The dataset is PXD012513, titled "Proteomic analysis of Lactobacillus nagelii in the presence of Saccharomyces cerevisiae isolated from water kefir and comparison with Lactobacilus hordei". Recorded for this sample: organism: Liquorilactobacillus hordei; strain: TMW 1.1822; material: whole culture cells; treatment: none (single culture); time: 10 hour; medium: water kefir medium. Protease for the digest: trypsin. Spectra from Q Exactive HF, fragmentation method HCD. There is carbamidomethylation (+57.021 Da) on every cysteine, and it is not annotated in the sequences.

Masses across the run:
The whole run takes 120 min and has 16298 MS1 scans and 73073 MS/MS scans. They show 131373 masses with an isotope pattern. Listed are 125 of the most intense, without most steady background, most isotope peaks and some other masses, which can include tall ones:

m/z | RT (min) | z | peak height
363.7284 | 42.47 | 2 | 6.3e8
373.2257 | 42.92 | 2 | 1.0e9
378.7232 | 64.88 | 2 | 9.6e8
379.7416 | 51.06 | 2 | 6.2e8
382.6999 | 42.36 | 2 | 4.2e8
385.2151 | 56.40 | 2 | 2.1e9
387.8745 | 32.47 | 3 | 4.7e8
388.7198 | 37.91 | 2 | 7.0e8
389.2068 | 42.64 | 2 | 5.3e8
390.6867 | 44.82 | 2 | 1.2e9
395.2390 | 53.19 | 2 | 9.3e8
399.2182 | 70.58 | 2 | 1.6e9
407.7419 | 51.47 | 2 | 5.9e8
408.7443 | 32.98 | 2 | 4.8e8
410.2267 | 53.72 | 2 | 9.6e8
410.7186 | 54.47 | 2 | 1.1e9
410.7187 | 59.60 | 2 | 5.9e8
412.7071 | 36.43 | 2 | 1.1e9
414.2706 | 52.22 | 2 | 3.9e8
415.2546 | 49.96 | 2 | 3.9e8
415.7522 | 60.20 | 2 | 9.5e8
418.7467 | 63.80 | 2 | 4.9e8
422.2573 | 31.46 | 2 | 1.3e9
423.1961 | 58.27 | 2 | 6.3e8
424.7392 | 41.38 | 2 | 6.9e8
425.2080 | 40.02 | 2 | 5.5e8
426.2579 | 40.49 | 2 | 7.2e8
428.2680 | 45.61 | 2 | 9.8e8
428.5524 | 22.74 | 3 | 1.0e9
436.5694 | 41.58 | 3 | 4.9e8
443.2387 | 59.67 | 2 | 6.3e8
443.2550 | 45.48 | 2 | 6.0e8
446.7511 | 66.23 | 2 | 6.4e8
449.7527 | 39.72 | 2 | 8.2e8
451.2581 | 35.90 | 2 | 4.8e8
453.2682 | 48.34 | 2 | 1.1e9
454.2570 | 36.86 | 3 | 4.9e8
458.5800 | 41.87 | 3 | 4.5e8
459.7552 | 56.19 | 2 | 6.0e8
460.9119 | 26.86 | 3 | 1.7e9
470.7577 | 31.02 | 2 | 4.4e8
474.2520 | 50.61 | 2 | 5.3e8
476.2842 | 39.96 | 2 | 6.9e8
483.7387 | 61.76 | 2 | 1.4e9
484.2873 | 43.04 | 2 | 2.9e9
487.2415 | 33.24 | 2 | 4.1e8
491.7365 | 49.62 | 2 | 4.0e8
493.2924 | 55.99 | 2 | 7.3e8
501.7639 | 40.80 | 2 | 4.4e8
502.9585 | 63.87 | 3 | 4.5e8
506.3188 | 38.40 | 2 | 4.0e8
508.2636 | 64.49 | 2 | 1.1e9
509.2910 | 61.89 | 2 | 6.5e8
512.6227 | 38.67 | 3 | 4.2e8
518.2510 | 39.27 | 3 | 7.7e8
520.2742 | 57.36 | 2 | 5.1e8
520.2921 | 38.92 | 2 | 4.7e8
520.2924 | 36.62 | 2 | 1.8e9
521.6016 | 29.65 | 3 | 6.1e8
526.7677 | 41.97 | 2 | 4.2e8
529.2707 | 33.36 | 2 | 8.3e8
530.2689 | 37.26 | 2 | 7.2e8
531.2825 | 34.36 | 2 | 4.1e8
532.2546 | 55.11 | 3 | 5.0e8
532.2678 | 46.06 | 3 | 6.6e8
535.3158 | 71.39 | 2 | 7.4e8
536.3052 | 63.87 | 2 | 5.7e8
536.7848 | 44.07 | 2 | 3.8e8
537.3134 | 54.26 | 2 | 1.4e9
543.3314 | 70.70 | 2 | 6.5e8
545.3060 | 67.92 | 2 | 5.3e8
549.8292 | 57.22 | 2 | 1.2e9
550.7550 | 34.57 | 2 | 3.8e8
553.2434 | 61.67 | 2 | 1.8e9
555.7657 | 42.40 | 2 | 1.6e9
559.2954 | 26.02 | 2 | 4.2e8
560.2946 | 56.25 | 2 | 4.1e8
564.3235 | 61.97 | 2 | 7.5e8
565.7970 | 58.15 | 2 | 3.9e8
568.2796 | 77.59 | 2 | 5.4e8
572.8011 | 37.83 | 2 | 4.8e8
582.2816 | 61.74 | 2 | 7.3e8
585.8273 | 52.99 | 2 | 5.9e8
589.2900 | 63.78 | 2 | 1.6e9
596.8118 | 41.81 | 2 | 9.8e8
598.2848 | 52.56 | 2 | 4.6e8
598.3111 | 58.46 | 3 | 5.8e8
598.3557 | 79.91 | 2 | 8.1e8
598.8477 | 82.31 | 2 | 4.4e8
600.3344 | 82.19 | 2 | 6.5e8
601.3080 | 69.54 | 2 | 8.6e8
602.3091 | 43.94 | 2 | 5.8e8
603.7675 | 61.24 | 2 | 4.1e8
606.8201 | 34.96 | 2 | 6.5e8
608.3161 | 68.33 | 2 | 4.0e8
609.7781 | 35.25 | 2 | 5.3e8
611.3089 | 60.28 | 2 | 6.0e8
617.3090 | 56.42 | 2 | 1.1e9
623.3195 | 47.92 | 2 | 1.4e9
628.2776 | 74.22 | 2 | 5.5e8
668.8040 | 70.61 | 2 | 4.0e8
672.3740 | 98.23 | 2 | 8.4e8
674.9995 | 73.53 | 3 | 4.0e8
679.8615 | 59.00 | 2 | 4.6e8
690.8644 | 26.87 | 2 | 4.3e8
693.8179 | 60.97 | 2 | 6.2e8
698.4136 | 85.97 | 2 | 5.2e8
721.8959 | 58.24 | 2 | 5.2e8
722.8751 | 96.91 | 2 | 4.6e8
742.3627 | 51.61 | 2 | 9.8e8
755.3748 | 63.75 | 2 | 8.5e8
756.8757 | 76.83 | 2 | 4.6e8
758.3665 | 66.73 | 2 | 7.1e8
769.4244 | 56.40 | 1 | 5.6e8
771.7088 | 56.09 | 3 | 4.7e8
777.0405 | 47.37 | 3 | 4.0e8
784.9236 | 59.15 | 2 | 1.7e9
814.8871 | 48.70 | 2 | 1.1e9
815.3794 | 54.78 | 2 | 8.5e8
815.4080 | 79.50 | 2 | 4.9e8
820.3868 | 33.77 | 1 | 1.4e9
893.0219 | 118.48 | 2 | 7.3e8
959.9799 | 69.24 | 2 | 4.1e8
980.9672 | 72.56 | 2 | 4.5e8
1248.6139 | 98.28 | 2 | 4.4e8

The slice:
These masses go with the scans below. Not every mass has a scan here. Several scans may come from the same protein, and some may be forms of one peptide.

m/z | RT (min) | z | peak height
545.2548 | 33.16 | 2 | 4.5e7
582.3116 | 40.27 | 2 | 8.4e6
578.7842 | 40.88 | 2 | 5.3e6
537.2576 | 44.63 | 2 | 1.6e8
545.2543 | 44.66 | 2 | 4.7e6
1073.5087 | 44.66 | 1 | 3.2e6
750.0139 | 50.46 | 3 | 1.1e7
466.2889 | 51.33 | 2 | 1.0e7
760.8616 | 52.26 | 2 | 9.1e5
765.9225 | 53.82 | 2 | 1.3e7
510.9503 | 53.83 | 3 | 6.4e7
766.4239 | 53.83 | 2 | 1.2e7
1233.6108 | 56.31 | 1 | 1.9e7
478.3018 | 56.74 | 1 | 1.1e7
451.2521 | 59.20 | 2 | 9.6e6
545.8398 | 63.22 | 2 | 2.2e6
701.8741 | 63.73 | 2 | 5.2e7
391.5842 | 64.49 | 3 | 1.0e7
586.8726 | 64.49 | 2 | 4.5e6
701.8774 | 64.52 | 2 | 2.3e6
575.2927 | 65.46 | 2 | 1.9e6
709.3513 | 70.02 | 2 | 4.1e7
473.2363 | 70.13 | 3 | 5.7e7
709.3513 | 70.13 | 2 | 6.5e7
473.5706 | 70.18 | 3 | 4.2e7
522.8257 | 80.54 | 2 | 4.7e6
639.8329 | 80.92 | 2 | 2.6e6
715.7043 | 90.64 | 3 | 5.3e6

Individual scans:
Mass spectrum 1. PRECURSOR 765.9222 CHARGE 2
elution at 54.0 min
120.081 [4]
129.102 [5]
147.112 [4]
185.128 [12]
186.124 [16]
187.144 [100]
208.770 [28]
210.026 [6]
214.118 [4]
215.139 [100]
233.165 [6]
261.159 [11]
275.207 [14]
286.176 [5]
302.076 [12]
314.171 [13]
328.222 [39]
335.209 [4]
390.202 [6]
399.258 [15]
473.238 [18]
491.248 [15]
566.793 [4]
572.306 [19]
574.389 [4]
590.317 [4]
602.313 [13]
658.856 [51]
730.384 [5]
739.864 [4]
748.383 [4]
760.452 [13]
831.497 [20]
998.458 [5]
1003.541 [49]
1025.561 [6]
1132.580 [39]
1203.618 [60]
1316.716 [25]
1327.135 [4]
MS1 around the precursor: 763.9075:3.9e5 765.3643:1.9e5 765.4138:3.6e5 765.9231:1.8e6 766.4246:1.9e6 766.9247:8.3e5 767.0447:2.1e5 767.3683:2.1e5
Peptide: TIIAEGDAGESIVKK
Confidence: 99%
Annotated peaks:
y(1)	147.11
y(2)	275.21
y(5)	574.39
y(7)	760.45
y(8)	831.50
y(10)	1003.54
y(11)	1132.58
y(11) 2+	566.79
y(12)	1203.62
y(12) 2+	602.31
y(13)	1316.72
y(13) 2+	658.86
b(2)	215.14
b(3)	328.22
b(4)	399.26
y(1)-H2O	129.10
a(2)	187.14
internal-IA	185.13
internal-IAE	314.17

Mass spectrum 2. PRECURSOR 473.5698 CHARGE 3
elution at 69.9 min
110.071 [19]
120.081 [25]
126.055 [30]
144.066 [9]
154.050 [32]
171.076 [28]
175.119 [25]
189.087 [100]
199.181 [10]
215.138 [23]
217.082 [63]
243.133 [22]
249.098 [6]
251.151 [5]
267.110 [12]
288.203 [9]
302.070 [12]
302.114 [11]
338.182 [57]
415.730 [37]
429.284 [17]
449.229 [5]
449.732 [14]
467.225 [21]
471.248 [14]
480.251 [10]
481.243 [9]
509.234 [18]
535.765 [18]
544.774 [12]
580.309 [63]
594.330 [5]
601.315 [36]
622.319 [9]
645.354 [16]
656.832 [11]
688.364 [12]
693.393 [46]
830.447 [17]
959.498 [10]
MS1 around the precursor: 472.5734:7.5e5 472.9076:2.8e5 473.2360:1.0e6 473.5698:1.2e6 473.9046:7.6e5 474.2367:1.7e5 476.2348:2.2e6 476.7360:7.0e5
Peptide: SELEEHILEYR with an M+1 precursor
Confidence: 99%
Annotated peaks:
y(1)	175.12
y(2)	338.18
y(3)	467.23
y(4)	580.31
y(5)	693.39
y(6)	830.45
y(6) 2+	415.73
y(7)	959.50
y(7) 2+	480.25
y(8) 2+	544.77
y(9) 2+	601.32
b(2)	217.08
y(7)-H2O 2+	471.25
y(8)-H2O 2+	535.77
y(10)-H2O 2+	656.83
a(2)	189.09
internal-EL-CO	215.14
internal-EL	243.13
internal-EH-H2O	249.10
internal-HI	251.15
internal-EH	267.11
internal-LEEH	509.23
immonium H	110.07

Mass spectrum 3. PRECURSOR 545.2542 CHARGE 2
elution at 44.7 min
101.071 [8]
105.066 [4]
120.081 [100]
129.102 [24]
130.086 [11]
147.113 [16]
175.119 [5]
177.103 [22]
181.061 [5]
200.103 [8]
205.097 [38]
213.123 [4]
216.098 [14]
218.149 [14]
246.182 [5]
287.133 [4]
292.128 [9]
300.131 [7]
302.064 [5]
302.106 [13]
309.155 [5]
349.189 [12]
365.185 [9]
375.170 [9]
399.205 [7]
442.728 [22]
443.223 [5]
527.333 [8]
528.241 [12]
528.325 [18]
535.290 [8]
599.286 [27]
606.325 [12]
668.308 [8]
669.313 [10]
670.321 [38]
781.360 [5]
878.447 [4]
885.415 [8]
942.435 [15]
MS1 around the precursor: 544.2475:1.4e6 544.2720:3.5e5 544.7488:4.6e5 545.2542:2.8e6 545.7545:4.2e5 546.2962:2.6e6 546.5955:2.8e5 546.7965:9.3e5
Peptide: FGSQAAYM(+15.99)AK
Confidence: 99%
Annotated peaks:
y(1)	147.11
y(2)	218.15
y(3)	365.19
y(4)	528.24
y(5)	599.29
y(6)	670.32
y(8)	885.42
y(9)	942.44
b(2)	205.10
b(3)	292.13
y(1)-H2O	129.10
y(1)-NH3	130.09
y(5)-CH4SO	535.29
y(6)-CH4SO	606.33
y(7)-NH3	781.36
a(2)	177.10
internal-QA	200.10
internal-SQ	216.10
internal-SQA	287.13
immonium Q	101.07
immonium F	120.08

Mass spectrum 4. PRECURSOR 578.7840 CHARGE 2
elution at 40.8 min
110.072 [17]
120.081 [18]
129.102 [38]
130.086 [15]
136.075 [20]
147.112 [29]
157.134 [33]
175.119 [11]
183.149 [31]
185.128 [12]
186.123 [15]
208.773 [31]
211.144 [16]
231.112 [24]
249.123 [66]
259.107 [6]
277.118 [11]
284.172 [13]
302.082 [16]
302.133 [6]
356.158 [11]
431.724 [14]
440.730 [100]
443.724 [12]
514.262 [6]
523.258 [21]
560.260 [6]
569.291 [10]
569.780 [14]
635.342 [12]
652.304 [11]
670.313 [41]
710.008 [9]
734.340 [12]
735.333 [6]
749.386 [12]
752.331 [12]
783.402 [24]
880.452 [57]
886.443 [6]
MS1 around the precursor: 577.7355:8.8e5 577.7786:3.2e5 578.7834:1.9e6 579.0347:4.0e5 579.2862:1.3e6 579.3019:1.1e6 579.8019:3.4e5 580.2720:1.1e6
Peptide: EFPIEQEHK
Confidence: 99%
Annotated peaks:
y(1)	147.11
y(2)	284.17
y(5)	670.31
y(6)	783.40
y(7)	880.45
y(7) 2+	440.73
y(8) 2+	514.26
b(2)	277.12
y(1)-H2O	129.10
y(1)-NH3	130.09
y(4)-H2O	523.26
y(5)-H2O	652.30
y(7)-H2O 2+	431.72
b(2)-H2O	259.11
b(3)-H2O	356.16
a(2)	249.12
p-H2O 2+	569.78
internal-PI-CO	183.15
internal-PI	211.14
immonium H	110.07
immonium F	120.08

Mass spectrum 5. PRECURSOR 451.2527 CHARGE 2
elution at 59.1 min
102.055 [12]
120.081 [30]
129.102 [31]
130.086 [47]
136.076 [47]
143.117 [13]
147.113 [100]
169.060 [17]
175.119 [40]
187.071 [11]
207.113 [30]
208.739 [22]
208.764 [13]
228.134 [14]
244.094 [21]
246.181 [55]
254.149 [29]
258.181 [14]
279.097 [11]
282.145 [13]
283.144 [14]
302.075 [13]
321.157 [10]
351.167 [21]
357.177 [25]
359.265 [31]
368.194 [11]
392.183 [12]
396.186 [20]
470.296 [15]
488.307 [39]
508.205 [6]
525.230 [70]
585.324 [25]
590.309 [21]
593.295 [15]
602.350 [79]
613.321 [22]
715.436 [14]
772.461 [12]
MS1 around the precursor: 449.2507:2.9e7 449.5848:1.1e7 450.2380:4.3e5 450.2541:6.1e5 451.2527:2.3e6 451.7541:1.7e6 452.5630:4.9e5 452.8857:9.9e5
Peptide: EGLNELVK
Confidence: 99%
Annotated peaks:
y(1)	147.11
y(2)	246.18
y(3)	359.27
y(4)	488.31
y(5)	602.35
y(6)	715.44
y(7)	772.46
b(2)	187.07
y(1)-H2O	129.10
y(1)-NH3	130.09
y(4)-H2O	470.30
y(5)-NH3	585.32
b(2)-H2O	169.06
b(3)-H2O	282.15
b(4)-H2O	396.19
b(5)-H2O	525.23
a(1)	102.06
internal-LN	228.13
internal-NE	244.09
internal-LNE	357.18

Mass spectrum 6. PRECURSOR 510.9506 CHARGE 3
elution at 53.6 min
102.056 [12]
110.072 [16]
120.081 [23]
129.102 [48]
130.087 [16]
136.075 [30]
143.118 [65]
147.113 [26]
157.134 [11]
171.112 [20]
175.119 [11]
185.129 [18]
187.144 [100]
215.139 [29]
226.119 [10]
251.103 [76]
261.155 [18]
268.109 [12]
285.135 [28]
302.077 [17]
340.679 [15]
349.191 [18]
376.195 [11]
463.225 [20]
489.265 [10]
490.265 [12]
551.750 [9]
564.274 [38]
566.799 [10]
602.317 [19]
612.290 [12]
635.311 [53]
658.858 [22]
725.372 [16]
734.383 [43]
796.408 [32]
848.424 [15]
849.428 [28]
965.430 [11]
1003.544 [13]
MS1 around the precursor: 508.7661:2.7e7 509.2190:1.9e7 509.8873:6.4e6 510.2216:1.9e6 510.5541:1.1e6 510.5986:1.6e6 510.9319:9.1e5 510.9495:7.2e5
Same neutral mass as scan 1, in a different charge state and at about the same time. The peaks in common include scan 1's b(2), y(1), y(10), y(11) 2+, y(12) 2+ and y(13) 2+.
Peptide: TIIAEGDAGESIVKK
Confidence: 90%
Annotated peaks:
y(1)	147.11
y(10)	1003.54
y(11) 2+	566.80
y(12) 2+	602.32
y(13) 2+	658.86
b(2)	215.14
y(1)-H2O	129.10
y(1)-NH3	130.09
a(2)	187.14
immonium E	102.06
Likely also present: FGHGVNLAVATSNSR, charge 3, m/z 510.60; its peaks: y(1) 175.12, y(3) 376.20, y(4) 463.23, y(5) 564.27, b(6) 612.29, y(6) 635.31, b(7) 725.37, y(7) 734.38, b(8) 796.41

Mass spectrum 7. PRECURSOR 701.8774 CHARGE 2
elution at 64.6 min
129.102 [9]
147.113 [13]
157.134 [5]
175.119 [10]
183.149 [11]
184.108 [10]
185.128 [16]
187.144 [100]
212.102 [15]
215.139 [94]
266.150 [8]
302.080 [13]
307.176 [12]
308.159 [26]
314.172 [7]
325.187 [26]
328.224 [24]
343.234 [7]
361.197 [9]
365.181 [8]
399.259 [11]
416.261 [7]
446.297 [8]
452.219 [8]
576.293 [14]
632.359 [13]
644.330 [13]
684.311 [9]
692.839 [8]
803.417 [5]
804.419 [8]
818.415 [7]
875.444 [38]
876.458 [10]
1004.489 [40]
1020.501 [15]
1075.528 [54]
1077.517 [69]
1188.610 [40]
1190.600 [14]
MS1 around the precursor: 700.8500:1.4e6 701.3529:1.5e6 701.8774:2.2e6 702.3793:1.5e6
Relative to scan 1, this peptide measures about 128.09 Da lighter. Shared peaks include scan 1's b(2), b(3), b(4) and y(1). Moved by the same mass: scan 1's y(5) to 446.30 (y(4) here), y(7) to 632.36 (y(6) here), y(10) to 875.44 (y(9) here), y(11) to 1004.49 (y(10) here), y(12) to 1075.53 (y(11) here).
Peptide: TIIAEGDAGESIVK
Confidence: 99%
Annotated peaks:
y(1)	147.11
y(4)	446.30
y(6)	632.36
y(9)	875.44
y(10)	1004.49
y(11)	1075.53
y(12)	1188.61
b(2)	215.14
b(3)	328.22
b(4)	399.26
y(1)-H2O	129.10
a(2)	187.14
internal-IA-CO	157.13
internal-IA	185.13
internal-IAE	314.17
Likely also present: NPIGSENICGLAR, charge 2, m/z 700.85; its peaks: y(1) 175.12, b(2) 212.10, b(3) 325.19, y(4) 416.26, y(5) 576.29, y(7) 803.42

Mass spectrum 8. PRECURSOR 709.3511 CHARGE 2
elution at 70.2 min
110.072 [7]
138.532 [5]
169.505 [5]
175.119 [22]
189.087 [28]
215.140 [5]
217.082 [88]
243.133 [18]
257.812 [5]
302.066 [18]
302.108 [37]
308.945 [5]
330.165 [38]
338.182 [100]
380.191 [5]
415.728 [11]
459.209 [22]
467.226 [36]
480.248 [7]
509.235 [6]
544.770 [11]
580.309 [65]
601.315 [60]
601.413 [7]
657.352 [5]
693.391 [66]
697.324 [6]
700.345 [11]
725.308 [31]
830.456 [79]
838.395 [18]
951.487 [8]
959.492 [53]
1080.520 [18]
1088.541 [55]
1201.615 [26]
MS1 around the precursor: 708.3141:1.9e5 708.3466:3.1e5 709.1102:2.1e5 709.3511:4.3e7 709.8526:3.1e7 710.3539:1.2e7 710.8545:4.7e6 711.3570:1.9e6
Peptide: SELEEHILEYR
Confidence: 99%
Annotated peaks:
y(1)	175.12
y(2)	338.18
y(3)	467.23
y(4)	580.31
y(5)	693.39
y(6)	830.46
y(6) 2+	415.73
y(7)	959.49
y(7) 2+	480.25
y(8)	1088.54
y(8) 2+	544.77
y(9)	1201.62
y(9) 2+	601.32
b(2)	217.08
b(3)	330.17
b(4)	459.21
b(6)	725.31
b(7)	838.40
b(8)	951.49
b(9)	1080.52
a(2)	189.09
p-H2O 2+	700.35
internal-EL-CO	215.14
internal-EL	243.13
internal-EHI	380.19
internal-LEEH	509.24
immonium H	110.07

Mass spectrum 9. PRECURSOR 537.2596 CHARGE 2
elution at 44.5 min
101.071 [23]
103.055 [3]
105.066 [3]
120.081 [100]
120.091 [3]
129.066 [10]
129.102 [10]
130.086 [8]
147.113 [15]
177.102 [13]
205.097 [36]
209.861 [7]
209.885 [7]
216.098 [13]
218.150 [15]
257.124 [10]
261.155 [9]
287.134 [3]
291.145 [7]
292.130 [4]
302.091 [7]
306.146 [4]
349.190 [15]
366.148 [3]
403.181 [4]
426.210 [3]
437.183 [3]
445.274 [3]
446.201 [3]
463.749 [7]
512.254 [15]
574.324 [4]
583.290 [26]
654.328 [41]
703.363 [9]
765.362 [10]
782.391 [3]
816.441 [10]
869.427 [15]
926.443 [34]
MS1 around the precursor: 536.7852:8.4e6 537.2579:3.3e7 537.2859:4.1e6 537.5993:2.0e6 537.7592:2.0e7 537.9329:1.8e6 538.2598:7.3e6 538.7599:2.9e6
Relative to scan 3, this peptide measures about 15.99 Da lighter. Recurring here: scan 3's b(2), b(3), y(1) and y(2). Shifted by that mass: that scan's y(3) to 349.19, y(4) to 512.25, y(5) to 583.29, y(6) to 654.33, y(8) to 869.43.
Peptide: FGSQAAYMAK
Confidence: 99%
Annotated peaks:
y(1)	147.11
y(2)	218.15
y(3)	349.19
y(4)	512.25
y(5)	583.29
y(6)	654.33
y(7)	782.39
y(8)	869.43
y(9)	926.44
b(2)	205.10
b(3)	292.13
y(1)-H2O	129.10
y(1)-NH3	130.09
y(7)-NH3	765.36
y(8)-H2O 2+	426.21
a(2)	177.10
internal-SQ	216.10
internal-SQA	287.13
internal-AAY	306.15
internal-AYM	366.15
internal-AAYM	437.18
immonium Q	101.07
immonium F	120.08
Likely also present: GAQLEEAINK, charge 2, m/z 536.78; its peaks: b(2) 129.07, b(3) 257.12, y(2) 261.16, y(4) 445.27, y(5) 574.32, y(6) 703.36, y(7) 816.44

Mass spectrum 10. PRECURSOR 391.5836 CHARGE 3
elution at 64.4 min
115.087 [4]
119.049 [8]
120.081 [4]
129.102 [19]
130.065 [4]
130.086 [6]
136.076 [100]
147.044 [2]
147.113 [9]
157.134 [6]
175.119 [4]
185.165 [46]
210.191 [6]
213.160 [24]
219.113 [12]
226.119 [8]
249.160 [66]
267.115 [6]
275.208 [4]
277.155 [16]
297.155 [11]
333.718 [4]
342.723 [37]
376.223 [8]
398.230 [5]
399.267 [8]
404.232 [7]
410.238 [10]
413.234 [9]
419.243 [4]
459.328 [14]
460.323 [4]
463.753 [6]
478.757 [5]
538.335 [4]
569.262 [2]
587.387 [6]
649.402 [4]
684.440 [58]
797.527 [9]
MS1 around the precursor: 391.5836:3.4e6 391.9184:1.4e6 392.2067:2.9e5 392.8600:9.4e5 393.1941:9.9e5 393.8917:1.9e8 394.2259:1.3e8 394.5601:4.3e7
Peptide: YIVLPQALKK
Confidence: 99%
Annotated peaks:
y(1)	147.11
y(2)	275.21
y(4)	459.33
y(5)	587.39
y(6)	684.44
y(6) 2+	342.72
y(7)	797.53
y(7) 2+	399.27
b(2)	277.16
b(3)	376.22
y(1)-H2O	129.10
y(1)-NH3	130.09
a(2)	249.16
internal-IV-CO	185.17
internal-IV	213.16
internal-PQ	226.12
internal-PQA	297.16
internal-LPQA	410.24
internal-PQALK	538.34
immonium Y	136.08

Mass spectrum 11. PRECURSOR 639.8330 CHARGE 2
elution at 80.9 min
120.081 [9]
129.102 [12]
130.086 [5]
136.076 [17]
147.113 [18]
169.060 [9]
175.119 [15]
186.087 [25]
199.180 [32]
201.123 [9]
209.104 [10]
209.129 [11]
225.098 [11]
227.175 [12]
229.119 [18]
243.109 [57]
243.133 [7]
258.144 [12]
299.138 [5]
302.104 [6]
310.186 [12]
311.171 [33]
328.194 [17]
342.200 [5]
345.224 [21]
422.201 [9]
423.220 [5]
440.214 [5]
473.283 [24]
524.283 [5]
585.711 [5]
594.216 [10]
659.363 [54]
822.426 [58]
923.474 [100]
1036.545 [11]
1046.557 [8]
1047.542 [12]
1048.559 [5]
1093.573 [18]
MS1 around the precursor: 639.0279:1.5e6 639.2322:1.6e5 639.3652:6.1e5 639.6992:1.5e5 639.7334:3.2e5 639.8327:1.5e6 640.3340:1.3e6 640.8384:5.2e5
Peptide: ANGLTYWQGLR
Confidence: 99%
Annotated peaks:
y(1)	175.12
y(3)	345.22
y(4)	473.28
y(5)	659.36
y(6)	822.43
y(7)	923.47
y(9)	1093.57
b(2)	186.09
b(3)	243.11
b(2)-NH3	169.06
b(3)-H2O	225.10
b(5)-NH3	440.21
immonium Y	136.08

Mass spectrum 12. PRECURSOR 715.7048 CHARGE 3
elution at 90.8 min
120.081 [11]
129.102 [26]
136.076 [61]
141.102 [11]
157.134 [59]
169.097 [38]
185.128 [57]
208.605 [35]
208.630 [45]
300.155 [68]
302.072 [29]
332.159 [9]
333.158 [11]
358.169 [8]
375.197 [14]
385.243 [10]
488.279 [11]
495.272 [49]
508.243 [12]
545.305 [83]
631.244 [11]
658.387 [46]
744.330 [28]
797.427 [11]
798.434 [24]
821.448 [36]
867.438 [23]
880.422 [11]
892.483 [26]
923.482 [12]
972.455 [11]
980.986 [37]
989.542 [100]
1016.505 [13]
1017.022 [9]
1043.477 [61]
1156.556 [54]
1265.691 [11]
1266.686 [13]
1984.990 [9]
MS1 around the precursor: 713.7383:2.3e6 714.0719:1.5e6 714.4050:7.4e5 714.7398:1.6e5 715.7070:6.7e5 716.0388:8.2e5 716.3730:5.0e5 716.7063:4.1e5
Peptide: LADIGSDHAYLPAYLGLNNK
Confidence: 99%
Annotated peaks:
y(3)	375.20
y(4)	488.28
y(5)	545.31
y(6)	658.39
y(7)	821.45
y(8)	892.48
y(9)	989.54
y(9) 2+	495.27
y(11)	1265.69
y(17) 2+	923.48
y(18) 2+	980.99
y(19) 2+	1016.51
b(2)	185.13
b(3)	300.16
b(9)	880.42
b(10)	1043.48
b(11)	1156.56
y(1)-H2O	129.10
y(3)-NH3	358.17
a(2)	157.13
internal-PA-CO	141.10
internal-PA	169.10
internal-PAY	332.16
immonium Y	136.08
y(11) M+1	1266.69

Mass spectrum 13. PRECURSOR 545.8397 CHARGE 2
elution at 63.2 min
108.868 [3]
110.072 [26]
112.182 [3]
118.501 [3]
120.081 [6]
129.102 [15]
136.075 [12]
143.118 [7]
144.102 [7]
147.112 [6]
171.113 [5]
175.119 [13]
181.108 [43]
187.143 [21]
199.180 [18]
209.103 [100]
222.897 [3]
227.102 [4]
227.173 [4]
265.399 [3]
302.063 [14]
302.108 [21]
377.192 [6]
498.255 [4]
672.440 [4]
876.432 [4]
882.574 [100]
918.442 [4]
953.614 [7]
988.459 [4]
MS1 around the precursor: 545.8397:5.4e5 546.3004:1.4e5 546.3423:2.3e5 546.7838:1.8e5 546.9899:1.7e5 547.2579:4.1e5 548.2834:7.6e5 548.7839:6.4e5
Peptide: HAPISVLVVR
Confidence: 90%
Annotated peaks:
y(1)	175.12
y(6)	672.44
y(8)	882.57
y(9)	953.61
b(2)	209.10
a(2)	181.11
immonium H	110.07

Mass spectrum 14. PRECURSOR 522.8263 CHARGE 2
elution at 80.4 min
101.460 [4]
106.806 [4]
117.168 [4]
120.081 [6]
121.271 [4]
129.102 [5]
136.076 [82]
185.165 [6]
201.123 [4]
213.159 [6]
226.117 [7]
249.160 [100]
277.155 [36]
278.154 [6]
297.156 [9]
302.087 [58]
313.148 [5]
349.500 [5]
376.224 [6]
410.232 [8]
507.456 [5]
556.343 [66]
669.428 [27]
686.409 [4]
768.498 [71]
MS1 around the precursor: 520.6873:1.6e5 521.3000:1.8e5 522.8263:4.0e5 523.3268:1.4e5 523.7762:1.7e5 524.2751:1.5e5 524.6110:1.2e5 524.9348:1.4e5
Against scan 10, the neutral mass is about 128.09 Da lighter. Shared peaks include that scan's b(2) and b(3). Moved by the same mass: that scan's y(6) to 556.34 (y(5) here), y(7) to 669.43 (y(6) here).
Peptide: YIVLPQALK
Confidence: 90%
Annotated peaks:
y(5)	556.34
y(6)	669.43
y(7)	768.50
b(2)	277.16
b(3)	376.22
y(1)-H2O	129.10
a(2)	249.16
internal-IV-CO	185.17
internal-IV	213.16
internal-PQ	226.12
internal-PQA	297.16
immonium Y	136.08

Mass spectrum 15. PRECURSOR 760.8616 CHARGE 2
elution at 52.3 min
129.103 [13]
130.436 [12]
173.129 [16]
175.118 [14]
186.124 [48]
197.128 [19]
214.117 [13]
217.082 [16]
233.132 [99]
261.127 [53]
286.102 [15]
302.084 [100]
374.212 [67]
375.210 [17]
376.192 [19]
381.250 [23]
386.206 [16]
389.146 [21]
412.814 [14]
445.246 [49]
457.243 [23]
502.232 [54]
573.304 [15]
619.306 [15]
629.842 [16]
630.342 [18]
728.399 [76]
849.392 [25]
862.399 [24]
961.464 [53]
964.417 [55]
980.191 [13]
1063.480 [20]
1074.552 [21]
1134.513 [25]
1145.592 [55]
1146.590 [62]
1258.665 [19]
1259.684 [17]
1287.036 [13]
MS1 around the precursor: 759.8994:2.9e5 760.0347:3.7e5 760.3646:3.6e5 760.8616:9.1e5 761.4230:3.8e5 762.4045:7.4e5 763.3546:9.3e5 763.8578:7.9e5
Peptide: SGIQAVDTGQMEGAR with an M+1 precursor
Confidence: 90%
Annotated peaks:
y(1)	175.12
y(8)	849.39
y(9)	964.42
y(10)	1063.48
y(11)	1134.51
b(4)	386.21
b(5)	457.24

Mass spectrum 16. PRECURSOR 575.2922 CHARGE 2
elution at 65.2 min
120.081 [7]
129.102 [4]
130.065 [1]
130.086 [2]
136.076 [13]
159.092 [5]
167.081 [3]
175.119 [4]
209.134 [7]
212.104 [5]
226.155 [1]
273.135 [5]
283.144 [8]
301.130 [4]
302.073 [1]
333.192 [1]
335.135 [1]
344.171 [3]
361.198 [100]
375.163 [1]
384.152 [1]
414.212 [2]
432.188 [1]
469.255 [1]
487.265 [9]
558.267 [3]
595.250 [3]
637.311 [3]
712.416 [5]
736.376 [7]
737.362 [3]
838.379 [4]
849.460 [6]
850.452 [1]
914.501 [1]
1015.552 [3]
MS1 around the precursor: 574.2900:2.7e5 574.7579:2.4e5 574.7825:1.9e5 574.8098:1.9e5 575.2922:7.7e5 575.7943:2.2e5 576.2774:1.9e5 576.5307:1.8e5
Peptide: NWIVANNYR
Confidence: 99%
Annotated peaks:
y(1)	175.12
y(5)	637.31
y(6)	736.38
y(7)	849.46
b(2)	301.13
b(3)	414.21
a(2)	273.14
immonium Y	136.08
immonium W	159.09

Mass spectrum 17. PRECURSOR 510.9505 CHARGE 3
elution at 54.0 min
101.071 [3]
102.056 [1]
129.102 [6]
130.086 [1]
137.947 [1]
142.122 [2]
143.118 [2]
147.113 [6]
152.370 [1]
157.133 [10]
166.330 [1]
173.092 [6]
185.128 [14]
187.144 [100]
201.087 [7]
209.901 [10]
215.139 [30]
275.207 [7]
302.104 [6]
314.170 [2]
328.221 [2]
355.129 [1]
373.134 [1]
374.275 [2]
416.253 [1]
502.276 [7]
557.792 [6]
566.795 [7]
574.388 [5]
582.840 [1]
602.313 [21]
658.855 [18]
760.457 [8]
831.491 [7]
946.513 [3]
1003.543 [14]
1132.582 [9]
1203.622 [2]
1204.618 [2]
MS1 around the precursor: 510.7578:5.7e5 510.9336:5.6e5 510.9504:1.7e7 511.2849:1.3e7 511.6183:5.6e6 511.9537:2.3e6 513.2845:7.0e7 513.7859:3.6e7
Same neutral mass as scan 1, at another charge and at about the same time. Recurring here: that scan's y(7), y(8), y(10), y(11), y(11) 2+, y(12), y(12) 2+ and y(13) 2+.
Peptide: TIIAEGDAGESIVKK
Confidence: 99%
Annotated peaks:
y(1)	147.11
y(2)	275.21
y(3)	374.28
y(5)	574.39
y(7)	760.46
y(8)	831.49
y(8) 2+	416.25
y(9)	946.51
y(10)	1003.54
y(10) 2+	502.28
y(11)	1132.58
y(11) 2+	566.80
y(12)	1203.62
y(12) 2+	602.31
y(13) 2+	658.86
b(2)	215.14
b(3)	328.22
y(1)-H2O	129.10
y(1)-NH3	130.09
y(11)-H2O 2+	557.79
a(2)	187.14
internal-IA-CO	157.13
internal-AE-CO	173.09
internal-IA	185.13
internal-AE	201.09
internal-IAE	314.17
internal-AEGD	373.13
immonium E	102.06
y(12) M+1	1204.62

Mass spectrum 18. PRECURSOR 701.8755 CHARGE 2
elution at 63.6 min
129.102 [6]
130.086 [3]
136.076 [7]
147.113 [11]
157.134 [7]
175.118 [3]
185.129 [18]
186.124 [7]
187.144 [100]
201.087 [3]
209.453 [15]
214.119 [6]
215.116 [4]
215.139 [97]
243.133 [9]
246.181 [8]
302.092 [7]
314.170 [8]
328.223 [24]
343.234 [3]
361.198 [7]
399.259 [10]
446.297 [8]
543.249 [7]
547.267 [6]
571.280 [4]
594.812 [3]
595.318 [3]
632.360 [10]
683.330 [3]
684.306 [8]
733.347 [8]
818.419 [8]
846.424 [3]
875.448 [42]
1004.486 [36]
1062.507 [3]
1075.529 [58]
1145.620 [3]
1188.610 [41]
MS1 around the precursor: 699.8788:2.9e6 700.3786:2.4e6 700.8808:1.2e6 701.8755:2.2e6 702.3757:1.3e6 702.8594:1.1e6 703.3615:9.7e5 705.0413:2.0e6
Same precursor as scan 7. Recurring here: that scan's b(4), y(1), y(4), y(6), y(9), y(10), y(11) and y(12).
Peptide: TIIAEGDAGESIVK
Confidence: 99%
Annotated peaks:
y(1)	147.11
y(2)	246.18
y(4)	446.30
y(6)	632.36
y(8)	818.42
y(9)	875.45
y(10)	1004.49
y(11)	1075.53
y(12)	1188.61
y(12) 2+	594.81
b(2)	215.14
b(3)	328.22
b(4)	399.26
y(1)-H2O	129.10
y(1)-NH3	130.09
a(2)	187.14
internal-IA-CO	157.13
internal-IA	185.13
internal-AE	201.09
internal-IAE	314.17
y(12) 2+ M+1	595.32

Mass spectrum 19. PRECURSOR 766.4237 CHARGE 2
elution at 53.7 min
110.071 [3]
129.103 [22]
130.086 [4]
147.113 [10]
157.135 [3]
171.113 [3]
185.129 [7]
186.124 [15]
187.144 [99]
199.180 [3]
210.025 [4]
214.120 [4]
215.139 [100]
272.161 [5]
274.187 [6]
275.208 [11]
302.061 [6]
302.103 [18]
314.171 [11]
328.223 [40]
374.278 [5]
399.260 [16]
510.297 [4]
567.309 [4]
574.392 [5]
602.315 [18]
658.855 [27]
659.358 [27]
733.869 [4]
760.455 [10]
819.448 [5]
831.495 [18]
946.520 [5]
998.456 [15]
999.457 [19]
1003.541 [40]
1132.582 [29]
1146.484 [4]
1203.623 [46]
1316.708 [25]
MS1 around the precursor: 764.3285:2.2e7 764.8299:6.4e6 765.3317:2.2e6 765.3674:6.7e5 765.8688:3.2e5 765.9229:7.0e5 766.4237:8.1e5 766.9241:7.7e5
Peptide: TIIAEGDAGESIVKK with an M+1 precursor
Confidence: 99%
Annotated peaks:
y(1)	147.11
y(2)	275.21
y(3)	374.28
y(5)	574.39
y(7)	760.46
y(8)	831.50
y(9)	946.52
y(10)	1003.54
y(11)	1132.58
y(12)	1203.62
y(12) 2+	602.32
y(13)	1316.71
y(13) 2+	658.86
b(2)	215.14
b(3)	328.22
b(4)	399.26
y(1)-H2O	129.10
y(1)-NH3	130.09
b(5)-H2O	510.30
b(6)-H2O	567.31
a(2)	187.14
internal-IA-CO	157.14
internal-IA	185.13
internal-IAE	314.17
y(13) 2+ M+1	659.36

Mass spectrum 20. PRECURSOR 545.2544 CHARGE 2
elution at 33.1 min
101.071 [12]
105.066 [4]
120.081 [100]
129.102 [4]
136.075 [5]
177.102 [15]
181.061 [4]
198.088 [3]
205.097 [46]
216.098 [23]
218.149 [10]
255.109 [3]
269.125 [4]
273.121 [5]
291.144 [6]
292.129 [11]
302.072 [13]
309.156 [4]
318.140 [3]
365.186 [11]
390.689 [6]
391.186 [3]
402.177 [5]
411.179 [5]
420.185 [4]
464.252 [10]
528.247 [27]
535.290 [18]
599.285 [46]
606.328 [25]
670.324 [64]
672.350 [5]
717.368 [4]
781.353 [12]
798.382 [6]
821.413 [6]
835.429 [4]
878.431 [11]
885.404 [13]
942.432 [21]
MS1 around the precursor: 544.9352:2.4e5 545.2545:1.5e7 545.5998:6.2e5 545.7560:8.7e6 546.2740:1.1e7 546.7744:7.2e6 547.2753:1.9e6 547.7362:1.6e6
The same precursor as scan 3, but 12 min earlier. Recurring here: scan 3's b(3), y(2), y(3), y(4), y(5), y(6), y(8) and y(9).
Peptide: FGSQAAYM(+15.99)AK
Confidence: 99%
Annotated peaks:
y(2)	218.15
y(3)	365.19
y(4)	528.25
y(5)	599.29
y(6)	670.32
y(7)	798.38
y(8)	885.40
y(9)	942.43
b(2)	205.10
b(3)	292.13
b(4)	420.19
y(1)-H2O	129.10
y(4)-CH4SO	464.25
y(5)-CH4SO	535.29
y(6)-CH4SO	606.33
y(7)-NH3	781.35
y(7)-NH3 2+	391.19
y(8)-CH4SO	821.41
y(9)-CH4SO	878.43
b(4)-H2O	402.18
a(2)	177.10
internal-SQ-H2O	198.09
internal-SQ	216.10
internal-GSQ-H2O	255.11
internal-GSQ	273.12
immonium Q	101.07
immonium F	120.08
immonium Y	136.08

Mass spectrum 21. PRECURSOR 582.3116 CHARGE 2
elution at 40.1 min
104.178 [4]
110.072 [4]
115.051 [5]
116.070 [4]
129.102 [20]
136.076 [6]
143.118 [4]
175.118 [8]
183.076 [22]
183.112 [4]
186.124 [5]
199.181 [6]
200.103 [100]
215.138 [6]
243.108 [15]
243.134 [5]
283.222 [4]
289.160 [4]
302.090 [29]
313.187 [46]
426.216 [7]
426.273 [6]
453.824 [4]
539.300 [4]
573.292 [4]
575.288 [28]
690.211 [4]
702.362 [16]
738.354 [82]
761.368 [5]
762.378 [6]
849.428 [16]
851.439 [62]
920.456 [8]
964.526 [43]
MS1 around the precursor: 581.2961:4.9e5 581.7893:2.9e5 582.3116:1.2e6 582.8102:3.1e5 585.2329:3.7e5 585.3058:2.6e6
Peptide: AQIIYGQNTR
Confidence: 99%
Annotated peaks:
y(1)	175.12
y(5)	575.29
y(6)	738.35
y(7)	851.44
y(7) 2+	426.22
y(8)	964.53
b(2)	200.10
b(3)	313.19
b(4)	426.27
b(2)-NH3	183.08
internal-QN	243.11
immonium Y	136.08

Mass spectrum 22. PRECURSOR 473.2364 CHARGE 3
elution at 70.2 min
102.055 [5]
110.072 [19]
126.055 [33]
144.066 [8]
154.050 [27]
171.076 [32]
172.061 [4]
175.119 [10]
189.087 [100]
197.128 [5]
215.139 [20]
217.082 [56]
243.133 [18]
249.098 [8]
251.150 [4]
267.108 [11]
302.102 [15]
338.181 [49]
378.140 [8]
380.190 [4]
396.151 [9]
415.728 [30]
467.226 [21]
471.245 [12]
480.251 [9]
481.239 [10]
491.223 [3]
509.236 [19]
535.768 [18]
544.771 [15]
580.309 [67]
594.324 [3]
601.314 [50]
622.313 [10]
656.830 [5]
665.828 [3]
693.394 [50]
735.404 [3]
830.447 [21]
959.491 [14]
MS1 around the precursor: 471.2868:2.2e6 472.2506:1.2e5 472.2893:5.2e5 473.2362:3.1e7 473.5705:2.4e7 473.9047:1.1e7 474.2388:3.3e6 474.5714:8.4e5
The same neutral mass as scan 8, at another charge and at about the same time. Recurring here: scan 8's y(4), y(5), y(6), y(6) 2+, y(7), y(7) 2+, y(8) 2+ and y(9) 2+.
Peptide: SELEEHILEYR
Confidence: 99%
Annotated peaks:
y(1)	175.12
y(2)	338.18
y(3)	467.23
y(4)	580.31
y(5)	693.39
y(6)	830.45
y(6) 2+	415.73
y(7)	959.49
y(7) 2+	480.25
y(8) 2+	544.77
y(9) 2+	601.31
y(10) 2+	665.83
b(2)	217.08
y(7)-H2O 2+	471.25
y(8)-H2O 2+	535.77
y(10)-H2O 2+	656.83
a(2)	189.09
internal-EL-CO	215.14
internal-EL	243.13
internal-EH-H2O	249.10
internal-HI	251.15
internal-EH	267.11
internal-EEH-H2O	378.14
internal-EHI	380.19
internal-EEH	396.15
internal-LEEH	509.24
immonium E	102.06
immonium H	110.07

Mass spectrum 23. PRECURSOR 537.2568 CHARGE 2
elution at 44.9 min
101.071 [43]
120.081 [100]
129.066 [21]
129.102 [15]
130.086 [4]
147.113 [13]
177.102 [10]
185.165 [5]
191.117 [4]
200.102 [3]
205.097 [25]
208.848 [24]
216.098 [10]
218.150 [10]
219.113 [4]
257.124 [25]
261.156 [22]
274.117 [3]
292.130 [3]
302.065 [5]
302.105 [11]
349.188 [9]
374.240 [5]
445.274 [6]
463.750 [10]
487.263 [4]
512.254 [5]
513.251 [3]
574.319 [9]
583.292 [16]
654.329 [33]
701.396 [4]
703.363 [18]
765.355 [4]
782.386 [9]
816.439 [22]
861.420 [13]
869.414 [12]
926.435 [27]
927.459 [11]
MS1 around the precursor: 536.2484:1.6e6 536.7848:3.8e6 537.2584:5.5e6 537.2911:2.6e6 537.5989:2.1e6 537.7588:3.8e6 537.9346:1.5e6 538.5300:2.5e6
The same precursor as scan 9 and at about the same time. Shared peaks include scan 9's y(2), y(3), y(4), y(5), y(6), y(7), y(8) and y(9).
Peptide: FGSQAAYMAK
Confidence: 99%
Annotated peaks:
y(1)	147.11
y(2)	218.15
y(3)	349.19
y(4)	512.25
y(5)	583.29
y(6)	654.33
y(7)	782.39
y(8)	869.41
y(9)	926.44
b(2)	205.10
b(3)	292.13
y(1)-H2O	129.10
y(1)-NH3	130.09
y(7)-NH3	765.36
b(3)-H2O	274.12
a(2)	177.10
internal-QA	200.10
internal-SQ	216.10
immonium Q	101.07
immonium F	120.08
Likely also present: GAQLEEAINK, charge 2, m/z 536.78; its peaks: b(2) 129.07, b(3) 257.12, y(2) 261.16, y(3) 374.24, y(4) 445.27, y(5) 574.32, y(6) 703.36

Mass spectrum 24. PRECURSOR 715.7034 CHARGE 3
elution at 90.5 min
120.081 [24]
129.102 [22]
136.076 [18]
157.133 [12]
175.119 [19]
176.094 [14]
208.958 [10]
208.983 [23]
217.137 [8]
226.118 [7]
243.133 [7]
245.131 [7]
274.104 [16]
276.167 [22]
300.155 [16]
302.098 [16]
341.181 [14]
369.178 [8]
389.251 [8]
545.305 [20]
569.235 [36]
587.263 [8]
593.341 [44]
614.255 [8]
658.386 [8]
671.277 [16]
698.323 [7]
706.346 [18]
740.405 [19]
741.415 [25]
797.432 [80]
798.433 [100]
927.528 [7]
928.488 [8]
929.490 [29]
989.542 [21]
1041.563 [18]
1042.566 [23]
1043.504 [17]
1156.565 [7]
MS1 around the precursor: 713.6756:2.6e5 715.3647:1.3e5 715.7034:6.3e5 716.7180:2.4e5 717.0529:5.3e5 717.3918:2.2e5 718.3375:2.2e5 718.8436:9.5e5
The same precursor as scan 12 and at about the same time. Shared peaks include scan 12's b(3), b(11), y(5), y(6) and y(9).
Peptide: LADIGSDHAYLPAYLGLNNK
Confidence: 60%
Annotated peaks:
y(5)	545.31
y(6)	658.39
y(9)	989.54
b(3)	300.16
b(11)	1156.57
y(1)-H2O	129.10
a(2)	157.13
immonium Y	136.08

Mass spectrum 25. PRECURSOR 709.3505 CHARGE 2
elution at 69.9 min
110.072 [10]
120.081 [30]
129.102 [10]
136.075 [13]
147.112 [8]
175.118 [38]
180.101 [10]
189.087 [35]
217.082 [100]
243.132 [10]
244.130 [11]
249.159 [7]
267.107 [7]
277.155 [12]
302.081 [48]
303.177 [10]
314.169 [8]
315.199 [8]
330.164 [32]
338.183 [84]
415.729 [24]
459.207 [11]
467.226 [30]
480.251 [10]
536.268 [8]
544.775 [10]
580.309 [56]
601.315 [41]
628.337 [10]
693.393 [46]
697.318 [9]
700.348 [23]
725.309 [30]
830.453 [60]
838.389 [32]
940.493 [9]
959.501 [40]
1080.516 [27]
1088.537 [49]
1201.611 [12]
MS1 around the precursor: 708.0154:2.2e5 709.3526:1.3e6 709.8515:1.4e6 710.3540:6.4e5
The same neutral mass as scan 22, in a different charge state and at about the same time. Shared peaks include scan 22's y(4), y(5), y(6), y(6) 2+, y(7), y(7) 2+, y(8) 2+ and y(9) 2+.
Peptide: SELEEHILEYR
Confidence: 99%
Annotated peaks:
y(1)	175.12
y(2)	338.18
y(3)	467.23
y(4)	580.31
y(5)	693.39
y(6)	830.45
y(6) 2+	415.73
y(7)	959.50
y(7) 2+	480.25
y(8)	1088.54
y(8) 2+	544.78
y(9)	1201.61
y(9) 2+	601.32
b(2)	217.08
b(3)	330.16
b(4)	459.21
b(6)	725.31
b(7)	838.39
b(9)	1080.52
a(2)	189.09
a(6)	697.32
p-H2O 2+	700.35
internal-EL	243.13
internal-EH	267.11
immonium H	110.07
immonium Y	136.08

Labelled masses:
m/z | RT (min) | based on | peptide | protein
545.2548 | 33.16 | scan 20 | FGSQAAYM(+15.99)AK | Universal stress protein UspA (A0A3S6QR11)
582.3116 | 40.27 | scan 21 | AQIIYGQNTR | Glutamine ABC transporter permease (A0A3Q8CWX3)
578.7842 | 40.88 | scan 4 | EFPIEQEHK | SAM-dependent methyltransferase (A0A3S6QPK9)
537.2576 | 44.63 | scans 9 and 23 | FGSQAAYMAK | Universal stress protein UspA (A0A3S6QR11)
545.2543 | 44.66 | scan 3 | FGSQAAYM(+15.99)AK | Universal stress protein UspA (A0A3S6QR11)
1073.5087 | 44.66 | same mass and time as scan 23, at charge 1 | FGSQAAYMAK | Universal stress protein UspA (A0A3S6QR11)
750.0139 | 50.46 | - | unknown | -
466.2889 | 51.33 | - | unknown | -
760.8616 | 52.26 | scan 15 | SGIQAVDTGQMEGAR with an M+1 precursor | Glutamine ABC transporter permease (A0A3Q8CWX3)
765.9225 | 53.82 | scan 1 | TIIAEGDAGESIVKK | Universal stress protein UspA (A0A3S6QR11)
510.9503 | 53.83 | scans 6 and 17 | TIIAEGDAGESIVKK | Universal stress protein UspA (A0A3S6QR11)
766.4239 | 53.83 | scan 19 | TIIAEGDAGESIVKK with an M+1 precursor | Universal stress protein UspA (A0A3S6QR11)
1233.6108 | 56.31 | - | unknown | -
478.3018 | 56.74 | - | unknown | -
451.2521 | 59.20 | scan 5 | EGLNELVK | SAM-dependent methyltransferase (A0A3S6QPK9)
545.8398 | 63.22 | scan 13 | HAPISVLVVR | Universal stress protein UspA (A0A3S6QR11)
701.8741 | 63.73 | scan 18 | TIIAEGDAGESIVK | Universal stress protein UspA (A0A3S6QR11)
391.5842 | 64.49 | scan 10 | YIVLPQALKK | Glutamine ABC transporter permease (A0A3Q8CWX3)
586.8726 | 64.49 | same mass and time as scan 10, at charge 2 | YIVLPQALKK | Glutamine ABC transporter permease (A0A3Q8CWX3)
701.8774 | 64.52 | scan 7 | TIIAEGDAGESIVK | Universal stress protein UspA (A0A3S6QR11)
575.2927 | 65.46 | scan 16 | NWIVANNYR | SAM-dependent methyltransferase (A0A3S6QPK9)
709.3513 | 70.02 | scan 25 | SELEEHILEYR | Universal stress protein UspA (A0A3S6QR11)
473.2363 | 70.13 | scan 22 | SELEEHILEYR | Universal stress protein UspA (A0A3S6QR11)
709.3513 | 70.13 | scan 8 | SELEEHILEYR | Universal stress protein UspA (A0A3S6QR11)
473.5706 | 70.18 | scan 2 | SELEEHILEYR with an M+1 precursor | Universal stress protein UspA (A0A3S6QR11)
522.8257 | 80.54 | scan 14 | YIVLPQALK | Glutamine ABC transporter permease (A0A3Q8CWX3)
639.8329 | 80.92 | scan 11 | ANGLTYWQGLR | Glutamine ABC transporter permease (A0A3Q8CWX3)
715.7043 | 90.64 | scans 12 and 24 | LADIGSDHAYLPAYLGLNNK | SAM-dependent methyltransferase (A0A3S6QPK9)

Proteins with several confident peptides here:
- Scans 1, 2, 3, 6, 7, 8, 9, 13, 17, 18, 19, 20, 22, 23 and 25: 5 peptides of Universal stress protein UspA (BSQ49_10325, A0A3S6QR11, Liquorilactobacillus hordei). These scans cover residues 64-74, 87-101 and 125-144 of its 144 residues.
- Scans 4, 5, 12 and 16: 4 peptides of SAM-dependent methyltransferase (BSQ49_06480, A0A3S6QPK9, Liquorilactobacillus hordei). These scans cover residues 23-42, 66-73, 132-140 and 210-218 of its 232 residues. Scan 24 may belong here too.
- Scans 10, 11, 14, 15 and 21: 5 peptides of Glutamine ABC transporter permease (BSQ49_01050, A0A3Q8CWX3, Liquorilactobacillus hordei). These scans cover residues 110-145 and 176-185 of its 217 residues.